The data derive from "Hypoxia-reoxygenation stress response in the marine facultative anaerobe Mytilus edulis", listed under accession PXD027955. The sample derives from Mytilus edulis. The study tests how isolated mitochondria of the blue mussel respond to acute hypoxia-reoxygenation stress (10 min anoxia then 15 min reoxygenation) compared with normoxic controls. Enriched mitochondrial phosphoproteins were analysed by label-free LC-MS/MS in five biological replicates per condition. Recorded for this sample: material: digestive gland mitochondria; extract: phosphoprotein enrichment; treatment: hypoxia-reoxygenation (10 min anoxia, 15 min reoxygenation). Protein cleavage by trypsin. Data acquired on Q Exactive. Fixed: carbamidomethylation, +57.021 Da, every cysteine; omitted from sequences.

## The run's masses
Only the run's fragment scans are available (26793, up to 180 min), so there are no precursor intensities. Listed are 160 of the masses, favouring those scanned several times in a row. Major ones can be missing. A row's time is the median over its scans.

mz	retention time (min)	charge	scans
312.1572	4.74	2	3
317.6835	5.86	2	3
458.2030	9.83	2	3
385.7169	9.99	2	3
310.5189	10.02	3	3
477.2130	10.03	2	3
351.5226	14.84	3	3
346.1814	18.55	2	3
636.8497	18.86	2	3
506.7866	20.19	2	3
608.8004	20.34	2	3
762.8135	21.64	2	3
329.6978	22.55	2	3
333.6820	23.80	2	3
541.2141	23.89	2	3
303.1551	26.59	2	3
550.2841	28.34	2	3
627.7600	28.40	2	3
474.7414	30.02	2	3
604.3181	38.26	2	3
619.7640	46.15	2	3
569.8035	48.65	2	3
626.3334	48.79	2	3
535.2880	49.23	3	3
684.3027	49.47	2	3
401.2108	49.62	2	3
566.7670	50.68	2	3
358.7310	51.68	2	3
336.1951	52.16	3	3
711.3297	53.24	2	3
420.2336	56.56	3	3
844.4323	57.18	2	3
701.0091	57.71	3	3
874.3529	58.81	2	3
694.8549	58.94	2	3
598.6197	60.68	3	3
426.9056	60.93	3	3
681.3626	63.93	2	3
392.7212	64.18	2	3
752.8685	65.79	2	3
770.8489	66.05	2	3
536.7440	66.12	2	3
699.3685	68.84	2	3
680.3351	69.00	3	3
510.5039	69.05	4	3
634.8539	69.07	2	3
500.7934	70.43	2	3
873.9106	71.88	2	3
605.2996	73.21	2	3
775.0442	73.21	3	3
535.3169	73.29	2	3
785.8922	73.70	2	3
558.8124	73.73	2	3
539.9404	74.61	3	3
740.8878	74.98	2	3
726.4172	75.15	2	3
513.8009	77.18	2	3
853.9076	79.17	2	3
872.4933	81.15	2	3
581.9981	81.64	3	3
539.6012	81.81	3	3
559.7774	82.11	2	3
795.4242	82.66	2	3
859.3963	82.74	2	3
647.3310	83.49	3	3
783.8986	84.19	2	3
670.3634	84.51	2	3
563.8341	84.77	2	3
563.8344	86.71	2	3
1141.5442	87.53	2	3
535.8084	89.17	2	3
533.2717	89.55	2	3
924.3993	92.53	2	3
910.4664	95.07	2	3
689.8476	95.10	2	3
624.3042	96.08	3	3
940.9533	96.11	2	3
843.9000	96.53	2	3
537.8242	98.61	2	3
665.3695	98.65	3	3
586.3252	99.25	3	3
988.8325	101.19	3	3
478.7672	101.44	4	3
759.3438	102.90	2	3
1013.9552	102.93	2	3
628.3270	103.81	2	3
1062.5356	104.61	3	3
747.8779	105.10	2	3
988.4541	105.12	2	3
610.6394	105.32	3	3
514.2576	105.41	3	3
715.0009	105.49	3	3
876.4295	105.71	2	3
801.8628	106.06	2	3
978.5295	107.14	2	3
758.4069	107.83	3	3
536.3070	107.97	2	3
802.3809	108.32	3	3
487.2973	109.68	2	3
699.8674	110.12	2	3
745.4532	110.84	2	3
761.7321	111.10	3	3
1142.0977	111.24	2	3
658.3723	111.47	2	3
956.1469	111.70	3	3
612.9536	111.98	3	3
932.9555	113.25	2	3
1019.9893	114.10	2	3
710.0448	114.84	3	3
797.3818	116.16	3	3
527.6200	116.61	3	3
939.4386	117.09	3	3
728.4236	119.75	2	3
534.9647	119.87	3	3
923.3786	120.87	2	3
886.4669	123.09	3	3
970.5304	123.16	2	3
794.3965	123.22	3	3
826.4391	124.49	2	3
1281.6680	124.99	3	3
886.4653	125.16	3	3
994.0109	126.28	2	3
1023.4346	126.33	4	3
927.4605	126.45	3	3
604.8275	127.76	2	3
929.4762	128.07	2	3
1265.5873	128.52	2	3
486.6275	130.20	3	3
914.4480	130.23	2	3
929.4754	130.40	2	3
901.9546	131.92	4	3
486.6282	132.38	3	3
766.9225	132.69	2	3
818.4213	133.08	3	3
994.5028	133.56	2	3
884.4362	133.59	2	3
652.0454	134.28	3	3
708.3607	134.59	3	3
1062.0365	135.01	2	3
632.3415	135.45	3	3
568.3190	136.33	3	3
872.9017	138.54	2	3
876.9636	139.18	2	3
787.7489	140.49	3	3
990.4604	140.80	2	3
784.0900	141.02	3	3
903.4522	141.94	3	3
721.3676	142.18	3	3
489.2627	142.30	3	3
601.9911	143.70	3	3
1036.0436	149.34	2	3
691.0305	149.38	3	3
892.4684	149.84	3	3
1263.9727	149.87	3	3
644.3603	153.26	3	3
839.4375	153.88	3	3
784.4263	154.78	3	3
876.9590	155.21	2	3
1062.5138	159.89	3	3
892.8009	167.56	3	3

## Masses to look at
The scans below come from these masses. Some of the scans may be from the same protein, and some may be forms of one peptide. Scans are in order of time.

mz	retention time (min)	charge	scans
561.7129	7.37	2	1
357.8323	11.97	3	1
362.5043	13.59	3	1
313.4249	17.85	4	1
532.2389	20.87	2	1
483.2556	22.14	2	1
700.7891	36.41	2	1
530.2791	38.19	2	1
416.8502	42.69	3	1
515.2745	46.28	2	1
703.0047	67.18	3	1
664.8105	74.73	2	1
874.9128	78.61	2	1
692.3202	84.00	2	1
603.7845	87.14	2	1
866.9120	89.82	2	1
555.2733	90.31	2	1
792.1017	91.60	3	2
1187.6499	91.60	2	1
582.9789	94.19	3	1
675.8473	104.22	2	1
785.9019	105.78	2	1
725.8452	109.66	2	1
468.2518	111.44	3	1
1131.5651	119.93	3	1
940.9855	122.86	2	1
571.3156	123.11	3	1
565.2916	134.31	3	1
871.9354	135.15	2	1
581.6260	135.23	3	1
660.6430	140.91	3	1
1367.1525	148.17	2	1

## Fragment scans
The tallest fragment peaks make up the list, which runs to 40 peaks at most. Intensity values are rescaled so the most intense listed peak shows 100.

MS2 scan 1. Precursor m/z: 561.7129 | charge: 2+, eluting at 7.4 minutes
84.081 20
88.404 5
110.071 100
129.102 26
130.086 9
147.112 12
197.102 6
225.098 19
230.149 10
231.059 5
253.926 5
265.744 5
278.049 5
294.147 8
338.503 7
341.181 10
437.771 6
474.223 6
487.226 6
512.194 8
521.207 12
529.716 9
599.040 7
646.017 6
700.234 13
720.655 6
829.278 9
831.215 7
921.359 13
Identified fragments: no ion series assigned
Assignment: no reliable match

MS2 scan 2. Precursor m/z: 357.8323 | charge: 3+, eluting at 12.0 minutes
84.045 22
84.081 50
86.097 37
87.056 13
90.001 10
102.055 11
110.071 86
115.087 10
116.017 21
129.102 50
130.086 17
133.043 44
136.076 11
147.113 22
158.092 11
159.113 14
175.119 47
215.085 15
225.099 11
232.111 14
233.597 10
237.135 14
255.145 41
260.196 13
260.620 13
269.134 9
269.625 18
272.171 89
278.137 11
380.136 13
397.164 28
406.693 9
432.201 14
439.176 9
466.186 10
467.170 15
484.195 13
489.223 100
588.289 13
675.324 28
Identified fragments: {"175.12": "y1", "272.17": "y2", "432.20": "y3", "489.22": "y4", "588.29": "y5", "675.32": "y6", "406.69": "y7++", "397.16": "b3", "484.20": "b4", "158.09": "y1-NH3", "255.15": "y2-NH3", "466.19": "b4-H2O", "233.60": "b4-H2O++", "133.04": "a1", "232.11": "a2", "225.10": "internal HS", "237.14": "internal VH", "110.07": "imm. H"}
Assignment: CVHSVGCPR
Match probability: 0.99
Protein: a variant or close relative of phosphoenolpyruvate carboxykinase (GTP) (MEDL_62370, A0A8S3UYT5)

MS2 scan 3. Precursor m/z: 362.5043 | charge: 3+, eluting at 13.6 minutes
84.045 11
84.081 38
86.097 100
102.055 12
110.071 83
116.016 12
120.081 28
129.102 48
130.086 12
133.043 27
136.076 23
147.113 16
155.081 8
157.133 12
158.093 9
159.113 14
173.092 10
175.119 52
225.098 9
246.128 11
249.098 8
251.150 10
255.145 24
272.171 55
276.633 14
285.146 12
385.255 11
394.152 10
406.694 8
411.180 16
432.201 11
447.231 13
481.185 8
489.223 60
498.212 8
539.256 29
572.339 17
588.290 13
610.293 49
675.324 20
Identified fragments: {"175.12": "y1", "272.17": "y2", "432.20": "y3", "489.22": "y4", "588.29": "y5", "675.32": "y6", "406.69": "y7++", "411.18": "b3", "498.21": "b4", "158.09": "y1-NH3", "255.15": "y2-NH3", "133.04": "a1", "246.13": "a2", "225.10": "internal HS", "251.15": "internal IH", "86.10": "imm. L/I", "110.07": "imm. H"}
Assignment: CIHSVGCPR
Match probability: 0.99
Protein: phosphoenolpyruvate carboxykinase (GTP) (MEDL_62370, A0A8S3UYT5)

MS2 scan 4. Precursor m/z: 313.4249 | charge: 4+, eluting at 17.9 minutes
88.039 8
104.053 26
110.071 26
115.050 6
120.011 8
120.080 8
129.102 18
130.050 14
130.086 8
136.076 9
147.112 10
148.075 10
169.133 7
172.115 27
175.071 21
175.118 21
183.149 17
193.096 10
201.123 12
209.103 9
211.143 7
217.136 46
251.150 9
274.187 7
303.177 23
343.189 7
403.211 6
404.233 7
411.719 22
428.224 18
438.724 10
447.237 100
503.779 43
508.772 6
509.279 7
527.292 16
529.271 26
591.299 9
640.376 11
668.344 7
Identified fragments: {"175.12": "y1", "303.18": "y2", "529.27": "y4", "343.19": "y5++", "411.72": "y6++", "447.24": "y7++", "503.78": "y8++", "668.34": "y5-NH3", "438.72": "y7-NH3++", "217.14": "a2", "209.10": "internal AH", "104.05": "imm. M", "110.07": "imm. H"}
Assignment: IMIAHRPEQR
Match probability: 0.99
Protein: a variant or close relative of phosphoenolpyruvate carboxykinase (GTP) (MEDL_62370, A0A8S3UYT5)

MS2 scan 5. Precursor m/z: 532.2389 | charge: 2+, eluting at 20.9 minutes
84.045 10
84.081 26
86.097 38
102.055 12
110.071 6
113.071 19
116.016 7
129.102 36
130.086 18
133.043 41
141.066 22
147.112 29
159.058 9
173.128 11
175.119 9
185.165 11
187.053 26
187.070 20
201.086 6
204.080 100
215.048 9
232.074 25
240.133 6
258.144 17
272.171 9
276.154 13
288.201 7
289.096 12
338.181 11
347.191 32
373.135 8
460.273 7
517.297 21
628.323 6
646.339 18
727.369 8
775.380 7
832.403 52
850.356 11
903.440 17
Identified fragments: {"147.11": "y1", "276.15": "y2", "347.19": "y3", "460.27": "y4", "517.30": "y5", "646.34": "y6", "775.38": "y7", "832.40": "y8", "903.44": "y9", "232.07": "b2", "289.10": "b3", "129.10": "y1-H2O", "130.09": "y1-NH3", "258.14": "y2-H2O", "628.32": "y6-H2O", "133.04": "a1", "204.08": "a2", "187.07": "internal GE", "201.09": "internal AE", "373.14": "internal GEEG", "84.05": "imm. E-H2O", "84.08": "imm. K-NH3", "86.10": "imm. L/I", "102.06": "imm. E"}
Assignment: CAGEEGIAEK
Match probability: 0.99
Protein: phosphoenolpyruvate carboxykinase (GTP) (MEDL_62370, A0A8S3UYT5)

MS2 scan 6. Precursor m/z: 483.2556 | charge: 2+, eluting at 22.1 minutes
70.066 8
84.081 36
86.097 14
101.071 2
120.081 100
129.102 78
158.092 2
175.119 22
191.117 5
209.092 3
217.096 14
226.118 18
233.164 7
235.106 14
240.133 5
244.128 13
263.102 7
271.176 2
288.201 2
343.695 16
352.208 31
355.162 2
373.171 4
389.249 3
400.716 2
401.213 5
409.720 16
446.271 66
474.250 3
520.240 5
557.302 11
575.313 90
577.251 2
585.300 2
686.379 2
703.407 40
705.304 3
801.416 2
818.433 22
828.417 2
Identified fragments: {"175.12": "y1", "288.20": "y2", "389.25": "y3", "446.27": "y4", "575.31": "y5", "703.41": "y6", "352.21": "y6++", "818.43": "y7", "409.72": "y7++", "263.10": "b2", "520.24": "b4", "158.09": "y1-NH3", "271.18": "y2-NH3", "557.30": "y5-H2O", "686.38": "y6-NH3", "343.70": "y6-NH3++", "400.72": "y7-H2O++", "235.11": "a2", "474.25": "precursor-H2O++", "244.13": "internal DK", "355.16": "internal DKE-H2O", "373.17": "internal DKE", "84.08": "imm. K-NH3", "86.10": "imm. L/I", "120.08": "imm. F"}
Assignment: FDKEGTLR
Match probability: 0.99
Protein: phosphoenolpyruvate carboxykinase (GTP) (MEDL_62370, A0A8S3UYT5)

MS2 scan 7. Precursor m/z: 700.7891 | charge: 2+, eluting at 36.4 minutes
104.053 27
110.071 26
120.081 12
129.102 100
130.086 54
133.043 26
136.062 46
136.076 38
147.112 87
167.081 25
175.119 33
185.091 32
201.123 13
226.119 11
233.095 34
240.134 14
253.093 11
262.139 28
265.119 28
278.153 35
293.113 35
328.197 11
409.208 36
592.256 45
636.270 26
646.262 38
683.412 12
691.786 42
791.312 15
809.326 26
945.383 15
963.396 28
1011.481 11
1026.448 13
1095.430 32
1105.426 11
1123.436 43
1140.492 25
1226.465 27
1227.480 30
Identified fragments: {"147.11": "y1", "278.15": "y2", "592.26": "y5", "1026.45": "y8", "1140.49": "y9", "636.27": "y10++", "646.26": "b5", "809.33": "b6", "963.40": "b8", "1123.44": "b9", "129.10": "y1-H2O", "130.09": "y1-NH3", "791.31": "b6-H2O", "945.38": "b8-H2O", "1105.43": "b9-H2O", "233.10": "a2", "1095.43": "a9", "691.79": "precursor-H2O++", "104.05": "imm. M", "133.04": "imm. C(cam)", "136.08": "imm. Y"}
Assignment: EMNDRYPGCMK
Match probability: 0.99
Protein: phosphoenolpyruvate carboxykinase (GTP) (MEDL_62370, A0A8S3UYT5)

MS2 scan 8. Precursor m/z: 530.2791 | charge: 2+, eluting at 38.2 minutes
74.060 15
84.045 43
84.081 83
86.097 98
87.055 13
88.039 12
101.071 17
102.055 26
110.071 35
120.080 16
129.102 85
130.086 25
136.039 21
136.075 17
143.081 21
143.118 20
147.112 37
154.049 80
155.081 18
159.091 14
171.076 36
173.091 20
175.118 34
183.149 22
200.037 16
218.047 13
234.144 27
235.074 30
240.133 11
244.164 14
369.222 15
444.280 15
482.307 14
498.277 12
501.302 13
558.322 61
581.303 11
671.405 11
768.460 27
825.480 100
Identified fragments: {"147.11": "y1", "234.14": "y2", "444.28": "y4", "501.30": "y5", "558.32": "y6", "671.41": "y7", "768.46": "y8", "825.48": "y9", "235.07": "b2", "129.10": "y1-H2O", "130.09": "y1-NH3", "171.08": "b2-CH4SO", "498.28": "precursor-CH4SO++", "84.08": "imm. K-NH3", "86.10": "imm. L/I"}
Assignment: SM[Oxidation]GPIGGPISK
Match probability: 0.99
Protein: a variant or close relative of phosphoenolpyruvate carboxykinase (GTP) (MEDL_62370, A0A8S3UYT5)

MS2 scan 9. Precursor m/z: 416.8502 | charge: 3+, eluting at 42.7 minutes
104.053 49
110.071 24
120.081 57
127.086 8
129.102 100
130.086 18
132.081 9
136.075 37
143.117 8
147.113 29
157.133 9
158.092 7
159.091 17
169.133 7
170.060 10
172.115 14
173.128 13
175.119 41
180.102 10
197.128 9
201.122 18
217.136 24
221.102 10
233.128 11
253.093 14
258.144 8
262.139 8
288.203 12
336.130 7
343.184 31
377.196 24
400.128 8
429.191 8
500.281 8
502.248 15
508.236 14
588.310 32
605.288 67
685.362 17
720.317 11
Identified fragments: {"175.12": "y1", "377.20": "y3", "508.24": "y4", "605.29": "y5", "720.32": "y6", "429.19": "y7++", "158.09": "y1-NH3", "217.14": "a2", "400.13": "internal M[Oxidation]HD", "104.05": "imm. M", "110.07": "imm. H"}
Assignment: MIM[Oxidation]HDPMAMR
Match probability: 0.55
Other possibilities: M[Oxidation]IMHDPMAMR (confidence 0.40)
Localization is not certain.
Protein: phosphoenolpyruvate carboxykinase (GTP) (MEDL_62370, A0A8S3UYT5)

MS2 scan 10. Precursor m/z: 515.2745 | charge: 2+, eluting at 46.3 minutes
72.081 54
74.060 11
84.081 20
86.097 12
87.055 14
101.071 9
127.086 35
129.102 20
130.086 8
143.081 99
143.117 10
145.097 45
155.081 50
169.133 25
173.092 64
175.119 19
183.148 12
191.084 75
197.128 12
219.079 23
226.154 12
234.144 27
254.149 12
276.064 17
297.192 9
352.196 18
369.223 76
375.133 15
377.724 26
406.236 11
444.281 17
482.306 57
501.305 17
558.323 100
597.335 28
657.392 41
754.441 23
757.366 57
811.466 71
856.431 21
Identified fragments: {"234.14": "y2", "444.28": "y4", "501.31": "y5", "558.32": "y6", "657.39": "y7", "754.44": "y8", "377.72": "y8++", "811.47": "y9", "406.24": "y9++", "219.08": "b2", "129.10": "y1-H2O", "130.09": "y1-NH3", "191.08": "a2", "254.15": "internal GPV", "72.08": "imm. V", "84.08": "imm. K-NH3", "86.10": "imm. L/I"}
Assignment: SMGPVGGPISK
Match probability: 0.99
Protein: phosphoenolpyruvate carboxykinase (GTP) (MEDL_62370, A0A8S3UYT5)

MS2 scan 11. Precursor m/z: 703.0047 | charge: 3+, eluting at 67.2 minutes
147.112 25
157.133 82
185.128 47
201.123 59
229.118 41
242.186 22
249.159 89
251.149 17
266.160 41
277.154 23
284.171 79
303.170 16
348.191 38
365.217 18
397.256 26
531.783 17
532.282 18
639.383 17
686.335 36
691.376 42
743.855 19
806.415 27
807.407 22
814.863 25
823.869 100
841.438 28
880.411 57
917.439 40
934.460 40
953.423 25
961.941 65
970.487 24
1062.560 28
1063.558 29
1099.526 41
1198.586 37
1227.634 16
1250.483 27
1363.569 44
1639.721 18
Identified fragments: {"147.11": "y1", "284.17": "y2", "397.26": "y3", "639.38": "y5", "841.44": "y7", "970.49": "y8", "1099.53": "y9", "686.34": "y12++", "743.86": "y13++", "823.87": "y14++", "880.41": "y15++", "961.94": "y16++", "185.13": "b2", "348.19": "b3", "266.16": "y2-H2O", "814.86": "y14-H2O++", "953.42": "y16-NH3++", "157.13": "a2", "249.16": "internal LY-CO", "251.15": "internal IH", "277.15": "internal LY"}
Assignment: ALYICDGSKEESDEIIHK
Match probability: 0.99
Protein: phosphoenolpyruvate carboxykinase (GTP) (MEDL_62370, A0A8S3UYT5)

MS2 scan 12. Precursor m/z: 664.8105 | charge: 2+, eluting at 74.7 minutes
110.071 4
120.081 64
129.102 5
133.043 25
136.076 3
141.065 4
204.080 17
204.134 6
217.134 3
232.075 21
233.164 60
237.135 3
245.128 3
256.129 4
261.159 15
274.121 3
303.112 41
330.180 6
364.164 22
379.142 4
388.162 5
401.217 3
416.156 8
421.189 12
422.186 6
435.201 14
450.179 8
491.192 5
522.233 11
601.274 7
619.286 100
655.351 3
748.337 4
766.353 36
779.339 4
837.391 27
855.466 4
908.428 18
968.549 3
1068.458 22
Identified fragments: {"204.13": "y2", "364.16": "y3", "435.20": "y4", "522.23": "y5", "619.29": "y6", "766.35": "y7", "837.39": "y8", "908.43": "y9", "1068.46": "y10", "261.16": "b2", "421.19": "b3", "129.10": "y1-H2O", "601.27": "y6-H2O", "748.34": "y7-H2O", "233.16": "a2", "204.08": "internal CA-CO", "217.13": "internal FP-CO", "232.08": "internal CA", "245.13": "internal FP", "256.13": "internal PSA", "274.12": "internal IC", "303.11": "internal CAA", "416.16": "internal PSAC", "450.18": "internal CAAF", "120.08": "imm. F", "133.04": "imm. C(cam)"}
Assignment: FICAAFPSACGK
Match probability: 0.99
Protein: phosphoenolpyruvate carboxykinase (GTP) (MEDL_62370, A0A8S3UYT5)
Likely also present: VHAENNNPFLTVTHLER, charge 3, m/z 664.34; its peaks: b2 237.14, y5 655.35, b7 779.34, y7 855.47, y8 968.55

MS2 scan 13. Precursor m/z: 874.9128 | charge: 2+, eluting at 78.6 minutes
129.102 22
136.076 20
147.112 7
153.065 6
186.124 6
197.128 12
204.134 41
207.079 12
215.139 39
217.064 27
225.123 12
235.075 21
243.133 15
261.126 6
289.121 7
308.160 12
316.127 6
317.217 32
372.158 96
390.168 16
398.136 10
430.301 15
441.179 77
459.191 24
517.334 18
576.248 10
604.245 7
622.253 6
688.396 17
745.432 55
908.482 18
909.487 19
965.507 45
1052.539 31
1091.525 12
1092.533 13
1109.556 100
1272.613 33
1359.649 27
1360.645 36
Identified fragments: {"147.11": "y1", "204.13": "y2", "317.22": "y3", "430.30": "y4", "517.33": "y5", "688.40": "y7", "908.48": "y9", "965.51": "y10", "1052.54": "y11", "1109.56": "y12", "1272.61": "y13", "1359.65": "y14", "243.13": "b2", "390.17": "b3", "129.10": "y1-H2O", "186.12": "y2-H2O", "1092.53": "y12-NH3", "225.12": "b2-H2O", "372.16": "b3-H2O", "459.19": "b4-H2O", "622.25": "b5-H2O", "215.14": "a2", "207.08": "internal M[Oxidation]S-CO", "217.06": "internal M[Oxidation]S-H2O", "235.08": "internal M[Oxidation]S", "261.13": "internal IM[Oxidation]", "398.14": "internal M[Oxidation]SY", "136.08": "imm. Y", "909.49": "y9 isotope", "1360.65": "y14 isotope"}
Assignment: EIM[Oxidation]SYGSGYGGNSLLGK
Match probability: 0.99
Protein: phosphoenolpyruvate carboxykinase (GTP) (MEDL_62370, A0A8S3UYT5)

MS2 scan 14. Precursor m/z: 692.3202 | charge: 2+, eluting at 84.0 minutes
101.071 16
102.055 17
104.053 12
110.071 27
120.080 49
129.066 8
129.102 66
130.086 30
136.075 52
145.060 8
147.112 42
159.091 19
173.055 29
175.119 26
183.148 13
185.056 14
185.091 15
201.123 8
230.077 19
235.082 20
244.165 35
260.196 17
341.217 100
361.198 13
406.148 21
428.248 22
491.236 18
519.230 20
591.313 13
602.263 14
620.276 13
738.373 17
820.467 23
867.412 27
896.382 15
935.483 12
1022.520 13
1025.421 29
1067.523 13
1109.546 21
Identified fragments: {"147.11": "y1", "244.17": "y2", "341.22": "y3", "428.25": "y4", "591.31": "y5", "738.37": "y6", "867.41": "y7", "1067.52": "y9", "173.06": "b2", "230.08": "b3", "129.10": "y1-H2O", "130.09": "y1-NH3", "1025.42": "b10-H2O", "145.06": "a2", "185.09": "internal SP", "201.12": "internal SL", "102.06": "imm. E", "120.08": "imm. F", "136.08": "imm. Y"}
Assignment: DGGSSLEFYSPPK
Match probability: 0.90
Protein: SH2B adapter protein 1,SH2B adapter protein 3 (MEDL_36598, A0A8S3SY93)

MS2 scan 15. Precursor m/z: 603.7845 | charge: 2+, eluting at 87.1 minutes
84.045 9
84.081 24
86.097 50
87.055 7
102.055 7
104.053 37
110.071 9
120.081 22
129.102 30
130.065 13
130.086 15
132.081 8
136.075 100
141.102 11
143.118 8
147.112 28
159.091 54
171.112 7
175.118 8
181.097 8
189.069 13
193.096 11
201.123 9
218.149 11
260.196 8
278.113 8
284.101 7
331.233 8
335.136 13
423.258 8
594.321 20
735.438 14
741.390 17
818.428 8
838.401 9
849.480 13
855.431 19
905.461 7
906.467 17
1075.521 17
Identified fragments: {"147.11": "y1", "260.20": "y2", "423.26": "y3", "594.32": "y5", "741.39": "y6", "855.43": "y7", "1075.52": "y9", "189.07": "b2", "129.10": "y1-H2O", "130.09": "y1-NH3", "838.40": "y7-NH3", "278.11": "internal YN", "335.14": "internal GYN", "84.08": "imm. K-NH3", "86.10": "imm. L/I", "87.06": "imm. N", "104.05": "imm. M", "120.08": "imm. F", "136.08": "imm. Y"}
Assignment: MGYNFGNYLK
Match probability: 0.99
Protein: phosphoenolpyruvate carboxykinase (GTP) (MEDL_62370, A0A8S3UYT5)

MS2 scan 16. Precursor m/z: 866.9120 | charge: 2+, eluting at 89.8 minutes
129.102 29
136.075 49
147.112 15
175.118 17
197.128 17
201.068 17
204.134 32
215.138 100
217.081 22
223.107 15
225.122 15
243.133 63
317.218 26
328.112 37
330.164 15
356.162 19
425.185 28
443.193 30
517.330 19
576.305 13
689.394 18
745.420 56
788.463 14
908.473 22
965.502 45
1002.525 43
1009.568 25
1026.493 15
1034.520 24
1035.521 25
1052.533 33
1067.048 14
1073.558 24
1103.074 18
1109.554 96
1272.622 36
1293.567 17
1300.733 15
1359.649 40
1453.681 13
Compared with scan 13, the neutral mass is about 16.00 Da lighter. The peaks in common include scan 13's y3, y5, y9, y10, y11, y12, y13 and y14.
Identified fragments: {"147.11": "y1", "204.13": "y2", "317.22": "y3", "517.33": "y5", "745.42": "y8", "908.47": "y9", "965.50": "y10", "1052.53": "y11", "1109.55": "y12", "1272.62": "y13", "1359.65": "y14", "243.13": "b2", "129.10": "y1-H2O", "1034.52": "y11-H2O", "225.12": "b2-H2O", "356.16": "b3-H2O", "443.19": "b4-H2O", "215.14": "a2", "136.08": "imm. Y", "1035.52": "y11-H2O isotope"}
Assignment: EIMSYGSGYGGNSLLGK
Match probability: 0.99
Protein: phosphoenolpyruvate carboxykinase (GTP) (MEDL_62370, A0A8S3UYT5)

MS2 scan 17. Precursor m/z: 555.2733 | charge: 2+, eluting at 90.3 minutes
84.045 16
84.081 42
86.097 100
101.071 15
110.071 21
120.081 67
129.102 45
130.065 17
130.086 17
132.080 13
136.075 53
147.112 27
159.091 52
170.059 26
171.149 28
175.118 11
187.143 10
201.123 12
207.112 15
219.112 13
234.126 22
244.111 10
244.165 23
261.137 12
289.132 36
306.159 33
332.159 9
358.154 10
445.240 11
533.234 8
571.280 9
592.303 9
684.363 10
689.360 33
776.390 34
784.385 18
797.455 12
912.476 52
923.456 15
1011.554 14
Identified fragments: {"147.11": "y1", "244.17": "y2", "445.24": "y4", "592.30": "y5", "689.36": "y6", "776.39": "y7", "923.46": "y8", "129.10": "y1-H2O", "130.09": "y1-NH3", "306.16": "a2", "332.16": "internal FSP", "84.08": "imm. K-NH3", "120.08": "imm. F", "159.09": "imm. W"}
Assignment: WFSPFSNPK
Match probability: 0.99
Protein: Palmitoyltransferase (MEDL_9291, A0A8S3QHW2)

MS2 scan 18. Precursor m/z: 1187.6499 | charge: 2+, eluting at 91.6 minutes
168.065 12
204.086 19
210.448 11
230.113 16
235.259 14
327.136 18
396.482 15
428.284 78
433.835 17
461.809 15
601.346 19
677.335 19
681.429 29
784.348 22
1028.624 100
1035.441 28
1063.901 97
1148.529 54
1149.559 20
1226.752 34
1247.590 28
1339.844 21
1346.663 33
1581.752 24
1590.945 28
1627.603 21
Identified fragments: {"428.28": "y4", "681.43": "y7", "1028.62": "y10", "1226.75": "y12", "1339.84": "y13", "1590.95": "y15", "230.11": "b2", "784.35": "b6", "1035.44": "b8", "1148.53": "b9", "1247.59": "b10", "1346.66": "b11", "601.35": "internal PHIGPV"}
Assignment: TQYYEVHNIVVPHIGPVPIAK
Match probability: 0.90
Protein: phosphoenolpyruvate carboxykinase (GTP) (MEDL_62370, A0A8S3UYT5)

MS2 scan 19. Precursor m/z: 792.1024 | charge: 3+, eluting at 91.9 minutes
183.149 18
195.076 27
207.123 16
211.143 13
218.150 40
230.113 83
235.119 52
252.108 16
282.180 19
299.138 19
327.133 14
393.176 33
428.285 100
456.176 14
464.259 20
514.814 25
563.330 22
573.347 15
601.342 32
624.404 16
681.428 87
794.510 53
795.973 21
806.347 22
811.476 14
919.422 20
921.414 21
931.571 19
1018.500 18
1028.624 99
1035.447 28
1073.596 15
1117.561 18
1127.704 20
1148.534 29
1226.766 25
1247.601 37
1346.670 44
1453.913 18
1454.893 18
Same neutral mass as scan 18, at another charge and at about the same time. The peaks in common include scan 18's b8, b9, b10, b11, y4, y7, y10 and y12.
Identified fragments: {"218.15": "y2", "428.29": "y4", "624.40": "y6", "681.43": "y7", "794.51": "y8", "931.57": "y9", "1028.62": "y10", "514.81": "y10++", "1226.77": "y12", "795.97": "y15++", "230.11": "b2", "393.18": "b3", "921.41": "b7", "1035.45": "b8", "1148.53": "b9", "1247.60": "b10", "1346.67": "b11", "183.15": "internal PI-CO", "207.12": "internal PH-CO", "211.14": "internal PI", "235.12": "internal PH", "252.11": "internal HN", "282.18": "internal PIA", "299.14": "internal YY-CO", "327.13": "internal YY", "456.18": "internal YYE", "464.26": "internal VHNI", "601.34": "internal PHIGPV"}
Assignment: TQYYEVHNIVVPHIGPVPIAK
Match probability: 0.99
Protein: phosphoenolpyruvate carboxykinase (GTP) (MEDL_62370, A0A8S3UYT5)

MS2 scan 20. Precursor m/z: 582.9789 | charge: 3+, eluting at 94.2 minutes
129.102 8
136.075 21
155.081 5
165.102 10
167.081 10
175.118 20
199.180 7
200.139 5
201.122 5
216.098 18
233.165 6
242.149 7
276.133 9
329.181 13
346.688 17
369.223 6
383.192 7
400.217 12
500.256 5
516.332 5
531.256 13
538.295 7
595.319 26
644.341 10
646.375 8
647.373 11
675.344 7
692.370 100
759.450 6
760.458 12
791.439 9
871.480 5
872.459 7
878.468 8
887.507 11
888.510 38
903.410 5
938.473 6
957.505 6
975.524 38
Identified fragments: {"175.12": "y1", "538.30": "y4", "595.32": "y5", "692.37": "y6", "346.69": "y6++", "791.44": "y7", "878.47": "y8", "975.52": "y9", "216.10": "b2", "329.18": "b3", "400.22": "b4", "531.26": "b5", "644.34": "b6", "675.34": "y6-NH3", "957.51": "y9-H2O", "383.19": "b4-NH3", "938.47": "b9-H2O", "155.08": "internal PG", "201.12": "internal TV", "242.15": "internal LQ", "136.08": "imm. Y"}
Assignment: TNLAMLQPSVPGYTVR
Match probability: 0.99
Protein: phosphoenolpyruvate carboxykinase (GTP) (MEDL_62370, A0A8S3UYT5)

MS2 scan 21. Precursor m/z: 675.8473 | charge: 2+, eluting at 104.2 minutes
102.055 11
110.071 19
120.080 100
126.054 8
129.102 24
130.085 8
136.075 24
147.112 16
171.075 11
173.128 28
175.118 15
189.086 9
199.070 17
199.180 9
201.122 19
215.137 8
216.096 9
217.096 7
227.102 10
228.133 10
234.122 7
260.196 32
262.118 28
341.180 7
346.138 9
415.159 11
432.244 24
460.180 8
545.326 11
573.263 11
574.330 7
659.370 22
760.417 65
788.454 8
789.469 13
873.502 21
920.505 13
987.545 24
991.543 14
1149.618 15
Identified fragments: {"147.11": "y1", "260.20": "y2", "432.24": "y4", "545.33": "y5", "659.37": "y6", "760.42": "y7", "873.50": "y8", "987.55": "y9", "129.10": "y1-H2O", "130.09": "y1-NH3", "199.07": "b2-H2O", "346.14": "b3-H2O", "460.18": "b4-H2O", "573.26": "b5-H2O", "102.06": "a1", "189.09": "a2", "215.14": "internal LT", "216.10": "internal TN", "228.13": "internal NL", "234.12": "internal FN-CO", "262.12": "internal FN", "120.08": "imm. F"}
Assignment: ESFNLTNLGDLK
Match probability: 0.99
Protein: phosphoenolpyruvate carboxykinase (GTP) (MEDL_62370, A0A8S3UYT5)

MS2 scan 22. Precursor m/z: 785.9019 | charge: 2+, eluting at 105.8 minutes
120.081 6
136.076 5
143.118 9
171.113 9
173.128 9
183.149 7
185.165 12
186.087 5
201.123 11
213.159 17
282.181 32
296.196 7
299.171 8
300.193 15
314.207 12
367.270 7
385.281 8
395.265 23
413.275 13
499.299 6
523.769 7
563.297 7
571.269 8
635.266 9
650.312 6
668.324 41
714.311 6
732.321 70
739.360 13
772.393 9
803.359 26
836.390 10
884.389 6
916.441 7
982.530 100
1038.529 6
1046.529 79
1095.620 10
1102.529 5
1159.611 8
Identified fragments: {"635.27": "y5", "732.32": "y6", "803.36": "y7", "916.44": "y8", "1102.53": "y9", "171.11": "b2", "571.27": "y5-CH4SO", "668.32": "y6-CH4SO", "714.31": "y6-H2O", "739.36": "y7-CH4SO", "1038.53": "y9-CH4SO", "143.12": "a2", "282.18": "internal IAP", "299.17": "internal LGQ"}
Assignment: GILGQWIAPPDM[Oxidation]EK
Match probability: 0.90
Protein: phosphoenolpyruvate carboxykinase (GTP) (MEDL_62370, A0A8S3UYT5)
Likely also present: VLSIIPIGTDQM[Oxidation]LR, charge 2, m/z 786.44; its peaks: b2 213.16, b3 300.19, b4 413.28, y4 563.30, y7 836.39, y9 1046.53, y10 1159.61

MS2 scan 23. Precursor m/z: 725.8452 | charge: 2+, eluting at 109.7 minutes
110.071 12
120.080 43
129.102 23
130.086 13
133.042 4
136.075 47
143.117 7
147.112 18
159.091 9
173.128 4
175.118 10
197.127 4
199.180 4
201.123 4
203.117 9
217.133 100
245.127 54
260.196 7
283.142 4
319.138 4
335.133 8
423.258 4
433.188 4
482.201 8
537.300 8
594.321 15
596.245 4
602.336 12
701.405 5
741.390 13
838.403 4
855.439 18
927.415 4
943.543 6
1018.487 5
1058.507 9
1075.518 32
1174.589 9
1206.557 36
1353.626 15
Against scan 15, the neutral mass is about 244.12 Da heavier. The peaks in common include that scan's y1, y2, y3, y5, y6, y7 and y9. Shifted by that mass: that scan's b2 to 433.19 (b4 here).
Identified fragments: {"147.11": "y1", "260.20": "y2", "423.26": "y3", "537.30": "y4", "594.32": "y5", "741.39": "y6", "855.44": "y7", "1018.49": "y8", "1075.52": "y9", "1206.56": "y10", "1353.63": "y11", "245.13": "b2", "433.19": "b4", "596.25": "b5", "129.10": "y1-H2O", "130.09": "y1-NH3", "838.40": "y7-NH3", "217.13": "a2", "319.14": "internal NFG", "335.13": "internal GYN", "482.20": "internal GYNF", "120.08": "imm. F", "136.08": "imm. Y"}
Assignment: PFMGYNFGNYLK
Match probability: 0.99
Protein: phosphoenolpyruvate carboxykinase (GTP) (MEDL_62370, A0A8S3UYT5)

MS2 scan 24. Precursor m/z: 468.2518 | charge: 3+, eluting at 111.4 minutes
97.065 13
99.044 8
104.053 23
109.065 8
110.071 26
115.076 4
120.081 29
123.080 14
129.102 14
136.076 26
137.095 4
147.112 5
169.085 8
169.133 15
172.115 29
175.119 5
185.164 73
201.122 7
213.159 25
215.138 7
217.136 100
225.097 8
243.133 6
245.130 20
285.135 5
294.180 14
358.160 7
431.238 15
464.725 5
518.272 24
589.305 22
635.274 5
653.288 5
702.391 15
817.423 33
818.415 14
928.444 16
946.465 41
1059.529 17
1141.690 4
Identified fragments: {"147.11": "y1", "294.18": "y2", "431.24": "y3", "518.27": "y4", "589.31": "y5", "702.39": "y6", "817.42": "y7", "946.47": "y8", "1059.53": "y9", "213.16": "b2", "129.10": "y1-H2O", "928.44": "y8-H2O", "464.73": "y8-H2O++", "185.16": "a2", "215.14": "internal LE-CO", "217.14": "internal IM-CO", "225.10": "internal SH", "243.13": "internal LE", "245.13": "internal IM", "285.14": "internal HF", "358.16": "internal LED", "104.05": "imm. M", "110.07": "imm. H", "120.08": "imm. F"}
Assignment: VIMLEDLASHFK
Match probability: 0.99
Protein: DDRGK domain-containing protein 1 (MEDL_63397, A0A8S3VA47)

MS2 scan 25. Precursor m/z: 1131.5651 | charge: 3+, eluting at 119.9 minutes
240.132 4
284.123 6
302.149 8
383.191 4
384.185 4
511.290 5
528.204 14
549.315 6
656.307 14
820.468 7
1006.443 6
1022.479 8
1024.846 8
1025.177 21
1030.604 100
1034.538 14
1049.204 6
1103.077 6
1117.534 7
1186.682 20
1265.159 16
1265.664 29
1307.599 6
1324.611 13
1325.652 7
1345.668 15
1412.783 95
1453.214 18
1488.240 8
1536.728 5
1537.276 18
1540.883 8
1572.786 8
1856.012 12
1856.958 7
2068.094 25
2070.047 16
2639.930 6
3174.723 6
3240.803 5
Identified fragments: {"549.32": "y5", "820.47": "y8", "1030.60": "y10", "1186.68": "y12", "1412.78": "y14", "1540.88": "y15", "1856.01": "y17", "2068.09": "y19", "1034.54": "y19++", "1103.08": "y20++", "1265.66": "y23++", "1345.67": "y24++", "1453.21": "y26++", "1537.28": "y28++", "1025.18": "y28+++", "1572.79": "y29++", "302.15": "b3-H2O", "1307.60": "b12-H2O", "240.13": "internal APA", "284.12": "internal PEG", "383.19": "internal PEGV", "384.19": "internal PASQ", "656.31": "internal PDWEK"}
Assignment: FTAPASQCPN[Deamidated]IHPDWEKPEGVPISAIIFGGR
Match probability: 0.85
Other possibilities: another sequence or form (confidence 0.15)
Protein: phosphoenolpyruvate carboxykinase (GTP) (MEDL_62370, A0A8S3UYT5)

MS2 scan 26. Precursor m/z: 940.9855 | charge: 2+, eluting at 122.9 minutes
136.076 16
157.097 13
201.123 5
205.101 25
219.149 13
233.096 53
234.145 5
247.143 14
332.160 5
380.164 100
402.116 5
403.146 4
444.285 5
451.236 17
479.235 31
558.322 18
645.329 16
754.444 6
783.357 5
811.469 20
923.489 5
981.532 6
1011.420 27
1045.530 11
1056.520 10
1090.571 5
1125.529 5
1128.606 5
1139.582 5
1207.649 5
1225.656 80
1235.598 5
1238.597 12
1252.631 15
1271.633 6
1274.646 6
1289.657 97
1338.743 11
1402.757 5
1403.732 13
Relative to scan 10, the neutral mass is about 851.42 Da heavier. The peaks in common include scan 10's y2, y4, y6, y8 and y9.
Identified fragments: {"234.15": "y2", "444.29": "y4", "558.32": "y6", "754.44": "y8", "811.47": "y9", "1045.53": "y11", "1289.66": "y13", "645.33": "y13++", "1402.76": "y14", "233.10": "b2", "380.16": "b3", "479.24": "b4", "981.53": "y11-CH4SO", "1128.61": "y12-CH4SO", "1225.66": "y13-CH4SO", "1271.63": "y13-H2O", "1338.74": "y14-CH4SO", "205.10": "a2", "451.24": "a4", "157.10": "internal VG", "201.12": "internal IS", "219.15": "internal FV-CO", "247.14": "internal FV", "332.16": "internal PFS"}
Assignment: TMFVIPFSM[Oxidation]GPVGGPISK
Match probability: 0.99
Protein: phosphoenolpyruvate carboxykinase (GTP) (MEDL_62370, A0A8S3UYT5)

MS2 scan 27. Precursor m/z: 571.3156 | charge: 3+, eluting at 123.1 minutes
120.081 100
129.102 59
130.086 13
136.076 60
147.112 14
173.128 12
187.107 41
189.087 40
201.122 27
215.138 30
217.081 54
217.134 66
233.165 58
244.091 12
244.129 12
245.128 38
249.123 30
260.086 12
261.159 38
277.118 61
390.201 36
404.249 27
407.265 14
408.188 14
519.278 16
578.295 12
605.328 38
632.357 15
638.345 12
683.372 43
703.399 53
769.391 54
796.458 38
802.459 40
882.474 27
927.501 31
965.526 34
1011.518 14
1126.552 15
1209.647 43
Identified fragments: {"147.11": "y1", "404.25": "y3", "519.28": "y4", "632.36": "y5", "703.40": "y6", "802.46": "y7", "965.53": "y8", "1209.65": "y10", "605.33": "y10++", "261.16": "b2", "390.20": "b3", "129.10": "y1-H2O", "130.09": "y1-NH3", "233.17": "a2", "217.13": "internal PF-CO", "244.13": "internal DK", "245.13": "internal PF", "249.12": "internal FE-CO", "277.12": "internal FE", "408.19": "internal PFY", "578.30": "internal PFYVA", "120.08": "imm. F", "136.08": "imm. Y"}
Assignment: IFEIPFYVAIDKEK
Match probability: 0.99
Protein: mitogen-activated protein kinase (MEDL_1455, A0A8S3PT16)
Likely also present: DGSIDVNEIMESFKK, charge 3, m/z 571.28; its peaks: b3 260.09, y5 638.35, y6 769.39, y7 882.47, y8 1011.52

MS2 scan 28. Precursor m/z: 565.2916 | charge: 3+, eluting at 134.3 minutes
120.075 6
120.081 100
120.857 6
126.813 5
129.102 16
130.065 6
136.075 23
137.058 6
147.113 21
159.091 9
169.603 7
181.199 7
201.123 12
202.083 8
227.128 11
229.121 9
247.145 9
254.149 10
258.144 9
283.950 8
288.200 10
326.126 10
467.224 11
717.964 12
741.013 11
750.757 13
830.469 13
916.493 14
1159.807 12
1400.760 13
Identified fragments: no ion series assigned
Assignment: not identified

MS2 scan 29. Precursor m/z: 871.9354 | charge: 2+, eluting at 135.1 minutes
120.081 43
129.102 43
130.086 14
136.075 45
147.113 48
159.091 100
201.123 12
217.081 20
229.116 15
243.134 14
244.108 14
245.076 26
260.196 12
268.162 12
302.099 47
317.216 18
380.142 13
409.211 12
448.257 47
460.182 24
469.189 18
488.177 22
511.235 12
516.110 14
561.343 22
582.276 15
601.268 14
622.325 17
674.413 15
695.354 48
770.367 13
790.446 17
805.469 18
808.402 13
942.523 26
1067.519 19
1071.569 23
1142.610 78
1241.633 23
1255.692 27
Identified fragments: {"147.11": "y1", "260.20": "y2", "317.22": "y3", "448.26": "y4", "561.34": "y5", "805.47": "y7", "942.52": "y8", "1071.57": "y9", "1142.61": "y10", "1255.69": "y11", "245.08": "b2", "302.10": "b3", "488.18": "b4", "601.27": "b5", "129.10": "y1-H2O", "130.09": "y1-NH3", "217.08": "a2", "460.18": "a4", "244.11": "internal GW", "469.19": "internal AEHM", "511.24": "internal EHML", "159.09": "imm. W"}
Assignment: DEGWLAEHMLIMGLK
Match probability: 0.99
Protein: phosphoenolpyruvate carboxykinase (GTP) (MEDL_62370, A0A8S3UYT5)

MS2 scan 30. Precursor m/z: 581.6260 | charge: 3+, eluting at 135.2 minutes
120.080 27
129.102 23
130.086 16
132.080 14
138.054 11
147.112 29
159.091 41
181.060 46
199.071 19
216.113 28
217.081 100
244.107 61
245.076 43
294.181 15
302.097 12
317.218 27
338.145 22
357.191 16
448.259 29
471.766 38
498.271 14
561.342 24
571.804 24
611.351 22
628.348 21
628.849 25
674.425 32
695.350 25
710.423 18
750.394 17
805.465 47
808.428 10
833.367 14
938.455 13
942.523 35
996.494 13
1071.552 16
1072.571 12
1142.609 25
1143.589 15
Same neutral mass as scan 29, at another charge and at about the same time. Recurring here: scan 29's b3, y1, y3, y4, y5, y7, y8 and y10.
Identified fragments: {"147.11": "y1", "317.22": "y3", "448.26": "y4", "561.34": "y5", "674.43": "y6", "805.47": "y7", "942.52": "y8", "471.77": "y8++", "1142.61": "y10", "571.80": "y10++", "628.35": "y11++", "245.08": "b2", "302.10": "b3", "129.10": "y1-H2O", "130.09": "y1-NH3", "217.08": "a2", "216.11": "internal GW-CO", "244.11": "internal GW", "338.15": "internal AEH", "357.19": "internal GWL", "159.09": "imm. W", "628.85": "y11++ isotope"}
Assignment: DEGWLAEHMLIMGLK
Match probability: 0.99
Protein: phosphoenolpyruvate carboxykinase (GTP) (MEDL_62370, A0A8S3UYT5)

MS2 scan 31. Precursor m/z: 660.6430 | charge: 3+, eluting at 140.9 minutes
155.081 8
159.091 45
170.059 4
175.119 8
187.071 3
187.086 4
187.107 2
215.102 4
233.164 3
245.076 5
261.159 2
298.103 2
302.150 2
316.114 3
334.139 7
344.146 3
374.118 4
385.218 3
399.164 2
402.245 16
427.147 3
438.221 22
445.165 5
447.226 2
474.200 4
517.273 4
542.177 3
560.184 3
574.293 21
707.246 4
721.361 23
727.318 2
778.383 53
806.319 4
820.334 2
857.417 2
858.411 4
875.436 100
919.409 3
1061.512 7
Identified fragments: {"175.12": "y1", "402.25": "y3", "517.27": "y4", "574.29": "y5", "721.36": "y6", "778.38": "y7", "875.44": "y8", "438.22": "y8++", "1061.51": "y9", "215.10": "b2", "344.15": "b3", "806.32": "b7", "919.41": "b8", "385.22": "y3-NH3", "857.42": "y8-H2O", "858.41": "y8-NH3", "187.11": "a2", "155.08": "internal PG", "187.07": "internal EG", "233.16": "internal FL-CO", "245.08": "internal DE", "261.16": "internal FL", "298.10": "internal EEG-H2O", "302.15": "internal PGF", "316.11": "internal EEG", "334.14": "internal GEF", "374.12": "internal DEE", "447.23": "internal GEFL", "474.20": "internal PGFGD", "159.09": "imm. W"}
Assignment: VDEEGEFLWPGFGDNIR
Match probability: 0.99
Protein: phosphoenolpyruvate carboxykinase (GTP) (MEDL_62370, A0A8S3UYT5)

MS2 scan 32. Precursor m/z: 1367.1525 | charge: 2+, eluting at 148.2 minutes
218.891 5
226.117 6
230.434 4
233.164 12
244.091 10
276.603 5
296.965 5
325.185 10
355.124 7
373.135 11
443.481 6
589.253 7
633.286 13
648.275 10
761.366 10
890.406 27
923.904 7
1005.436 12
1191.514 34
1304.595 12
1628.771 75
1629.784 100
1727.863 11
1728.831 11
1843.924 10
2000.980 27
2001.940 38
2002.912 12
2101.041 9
Identified fragments: {"648.28": "y5", "761.37": "y6", "890.41": "y7", "1191.51": "y9", "1304.60": "y10", "1628.77": "y13", "633.29": "b5", "1005.44": "b9", "1727.86": "b15", "233.16": "a2", "226.12": "internal PQ", "244.09": "internal DQ", "325.19": "internal VPQ", "355.12": "internal EDQ-H2O", "373.14": "internal EDQ", "1629.78": "y13 isotope"}
Assignment: FLEDQVGTDVPQVIWDELDEQEK with an M+1 precursor
Match probability: 0.85
Other possibilities: FLEDQVGTDVPQ[Deamidated]VIWDELDEQEK (confidence 0.05)
Either deamidation, or the instrument picked a heavier isotope.
Protein: phosphoenolpyruvate carboxykinase (GTP) (MEDL_62370, A0A8S3UYT5)

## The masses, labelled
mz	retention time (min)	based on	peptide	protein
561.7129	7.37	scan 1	no label	-
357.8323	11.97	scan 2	CVHSVGCPR	a variant or close relative of phosphoenolpyruvate carboxykinase (GTP) (A0A8S3UYT5)
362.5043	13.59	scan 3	CIHSVGCPR	phosphoenolpyruvate carboxykinase (GTP) (A0A8S3UYT5)
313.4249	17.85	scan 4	IMIAHRPEQR	a variant or close relative of phosphoenolpyruvate carboxykinase (GTP) (A0A8S3UYT5)
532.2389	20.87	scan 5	CAGEEGIAEK	phosphoenolpyruvate carboxykinase (GTP) (A0A8S3UYT5)
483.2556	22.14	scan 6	FDKEGTLR	phosphoenolpyruvate carboxykinase (GTP) (A0A8S3UYT5)
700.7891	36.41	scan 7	EMNDRYPGCMK	phosphoenolpyruvate carboxykinase (GTP) (A0A8S3UYT5)
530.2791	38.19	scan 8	SM[Oxidation]GPIGGPISK	a variant or close relative of phosphoenolpyruvate carboxykinase (GTP) (A0A8S3UYT5)
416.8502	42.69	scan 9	MIM[Oxidation]HDPMAMR (site uncertain)	phosphoenolpyruvate carboxykinase (GTP) (A0A8S3UYT5)
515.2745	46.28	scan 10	SMGPVGGPISK	phosphoenolpyruvate carboxykinase (GTP) (A0A8S3UYT5)
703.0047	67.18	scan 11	ALYICDGSKEESDEIIHK	phosphoenolpyruvate carboxykinase (GTP) (A0A8S3UYT5)
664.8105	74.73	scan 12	FICAAFPSACGK	phosphoenolpyruvate carboxykinase (GTP) (A0A8S3UYT5)
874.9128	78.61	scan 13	EIM[Oxidation]SYGSGYGGNSLLGK	phosphoenolpyruvate carboxykinase (GTP) (A0A8S3UYT5)
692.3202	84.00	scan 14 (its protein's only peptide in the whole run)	DGGSSLEFYSPPK	SH2B adapter protein 1,SH2B adapter protein 3 (A0A8S3SY93) (rests on one peptide)
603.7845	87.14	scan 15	MGYNFGNYLK	phosphoenolpyruvate carboxykinase (GTP) (A0A8S3UYT5)
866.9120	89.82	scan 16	EIMSYGSGYGGNSLLGK	phosphoenolpyruvate carboxykinase (GTP) (A0A8S3UYT5)
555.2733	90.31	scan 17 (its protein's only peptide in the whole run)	WFSPFSNPK	Palmitoyltransferase (A0A8S3QHW2) (rests on one peptide)
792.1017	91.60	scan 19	TQYYEVHNIVVPHIGPVPIAK	phosphoenolpyruvate carboxykinase (GTP) (A0A8S3UYT5)
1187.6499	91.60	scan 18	TQYYEVHNIVVPHIGPVPIAK	phosphoenolpyruvate carboxykinase (GTP) (A0A8S3UYT5)
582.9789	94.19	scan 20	TNLAMLQPSVPGYTVR	phosphoenolpyruvate carboxykinase (GTP) (A0A8S3UYT5)
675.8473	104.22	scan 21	ESFNLTNLGDLK	phosphoenolpyruvate carboxykinase (GTP) (A0A8S3UYT5)
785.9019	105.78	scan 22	GILGQWIAPPDM[Oxidation]EK	phosphoenolpyruvate carboxykinase (GTP) (A0A8S3UYT5)
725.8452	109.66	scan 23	PFMGYNFGNYLK	phosphoenolpyruvate carboxykinase (GTP) (A0A8S3UYT5)
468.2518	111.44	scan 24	VIMLEDLASHFK	DDRGK domain-containing protein 1 (A0A8S3VA47)
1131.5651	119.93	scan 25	FTAPASQCPN[Deamidated]IHPDWEKPEGVPISAIIFGGR	phosphoenolpyruvate carboxykinase (GTP) (A0A8S3UYT5)
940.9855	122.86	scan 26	TMFVIPFSM[Oxidation]GPVGGPISK	phosphoenolpyruvate carboxykinase (GTP) (A0A8S3UYT5)
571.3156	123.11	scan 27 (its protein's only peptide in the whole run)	IFEIPFYVAIDKEK	mitogen-activated protein kinase (A0A8S3PT16) (rests on one peptide)
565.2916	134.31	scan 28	no label	-
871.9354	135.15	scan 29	DEGWLAEHMLIMGLK	phosphoenolpyruvate carboxykinase (GTP) (A0A8S3UYT5)
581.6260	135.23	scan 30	DEGWLAEHMLIMGLK	phosphoenolpyruvate carboxykinase (GTP) (A0A8S3UYT5)
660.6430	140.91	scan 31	VDEEGEFLWPGFGDNIR	phosphoenolpyruvate carboxykinase (GTP) (A0A8S3UYT5)
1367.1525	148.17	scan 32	FLEDQVGTDVPQVIWDELDEQEK with an M+1 precursor	phosphoenolpyruvate carboxykinase (GTP) (A0A8S3UYT5)

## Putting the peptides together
- Scans 2, 3, 4, 5, 6, 7, 8, 9, 10, 11, 12, 13, 15, 16, 18, 19, 20, 21, 22, 23, 25, 26, 29, 30, 31 and 32: 23 peptides of phosphoenolpyruvate carboxykinase (GTP) (MEDL_62370, A0A8S3UYT5) or of its close relatives.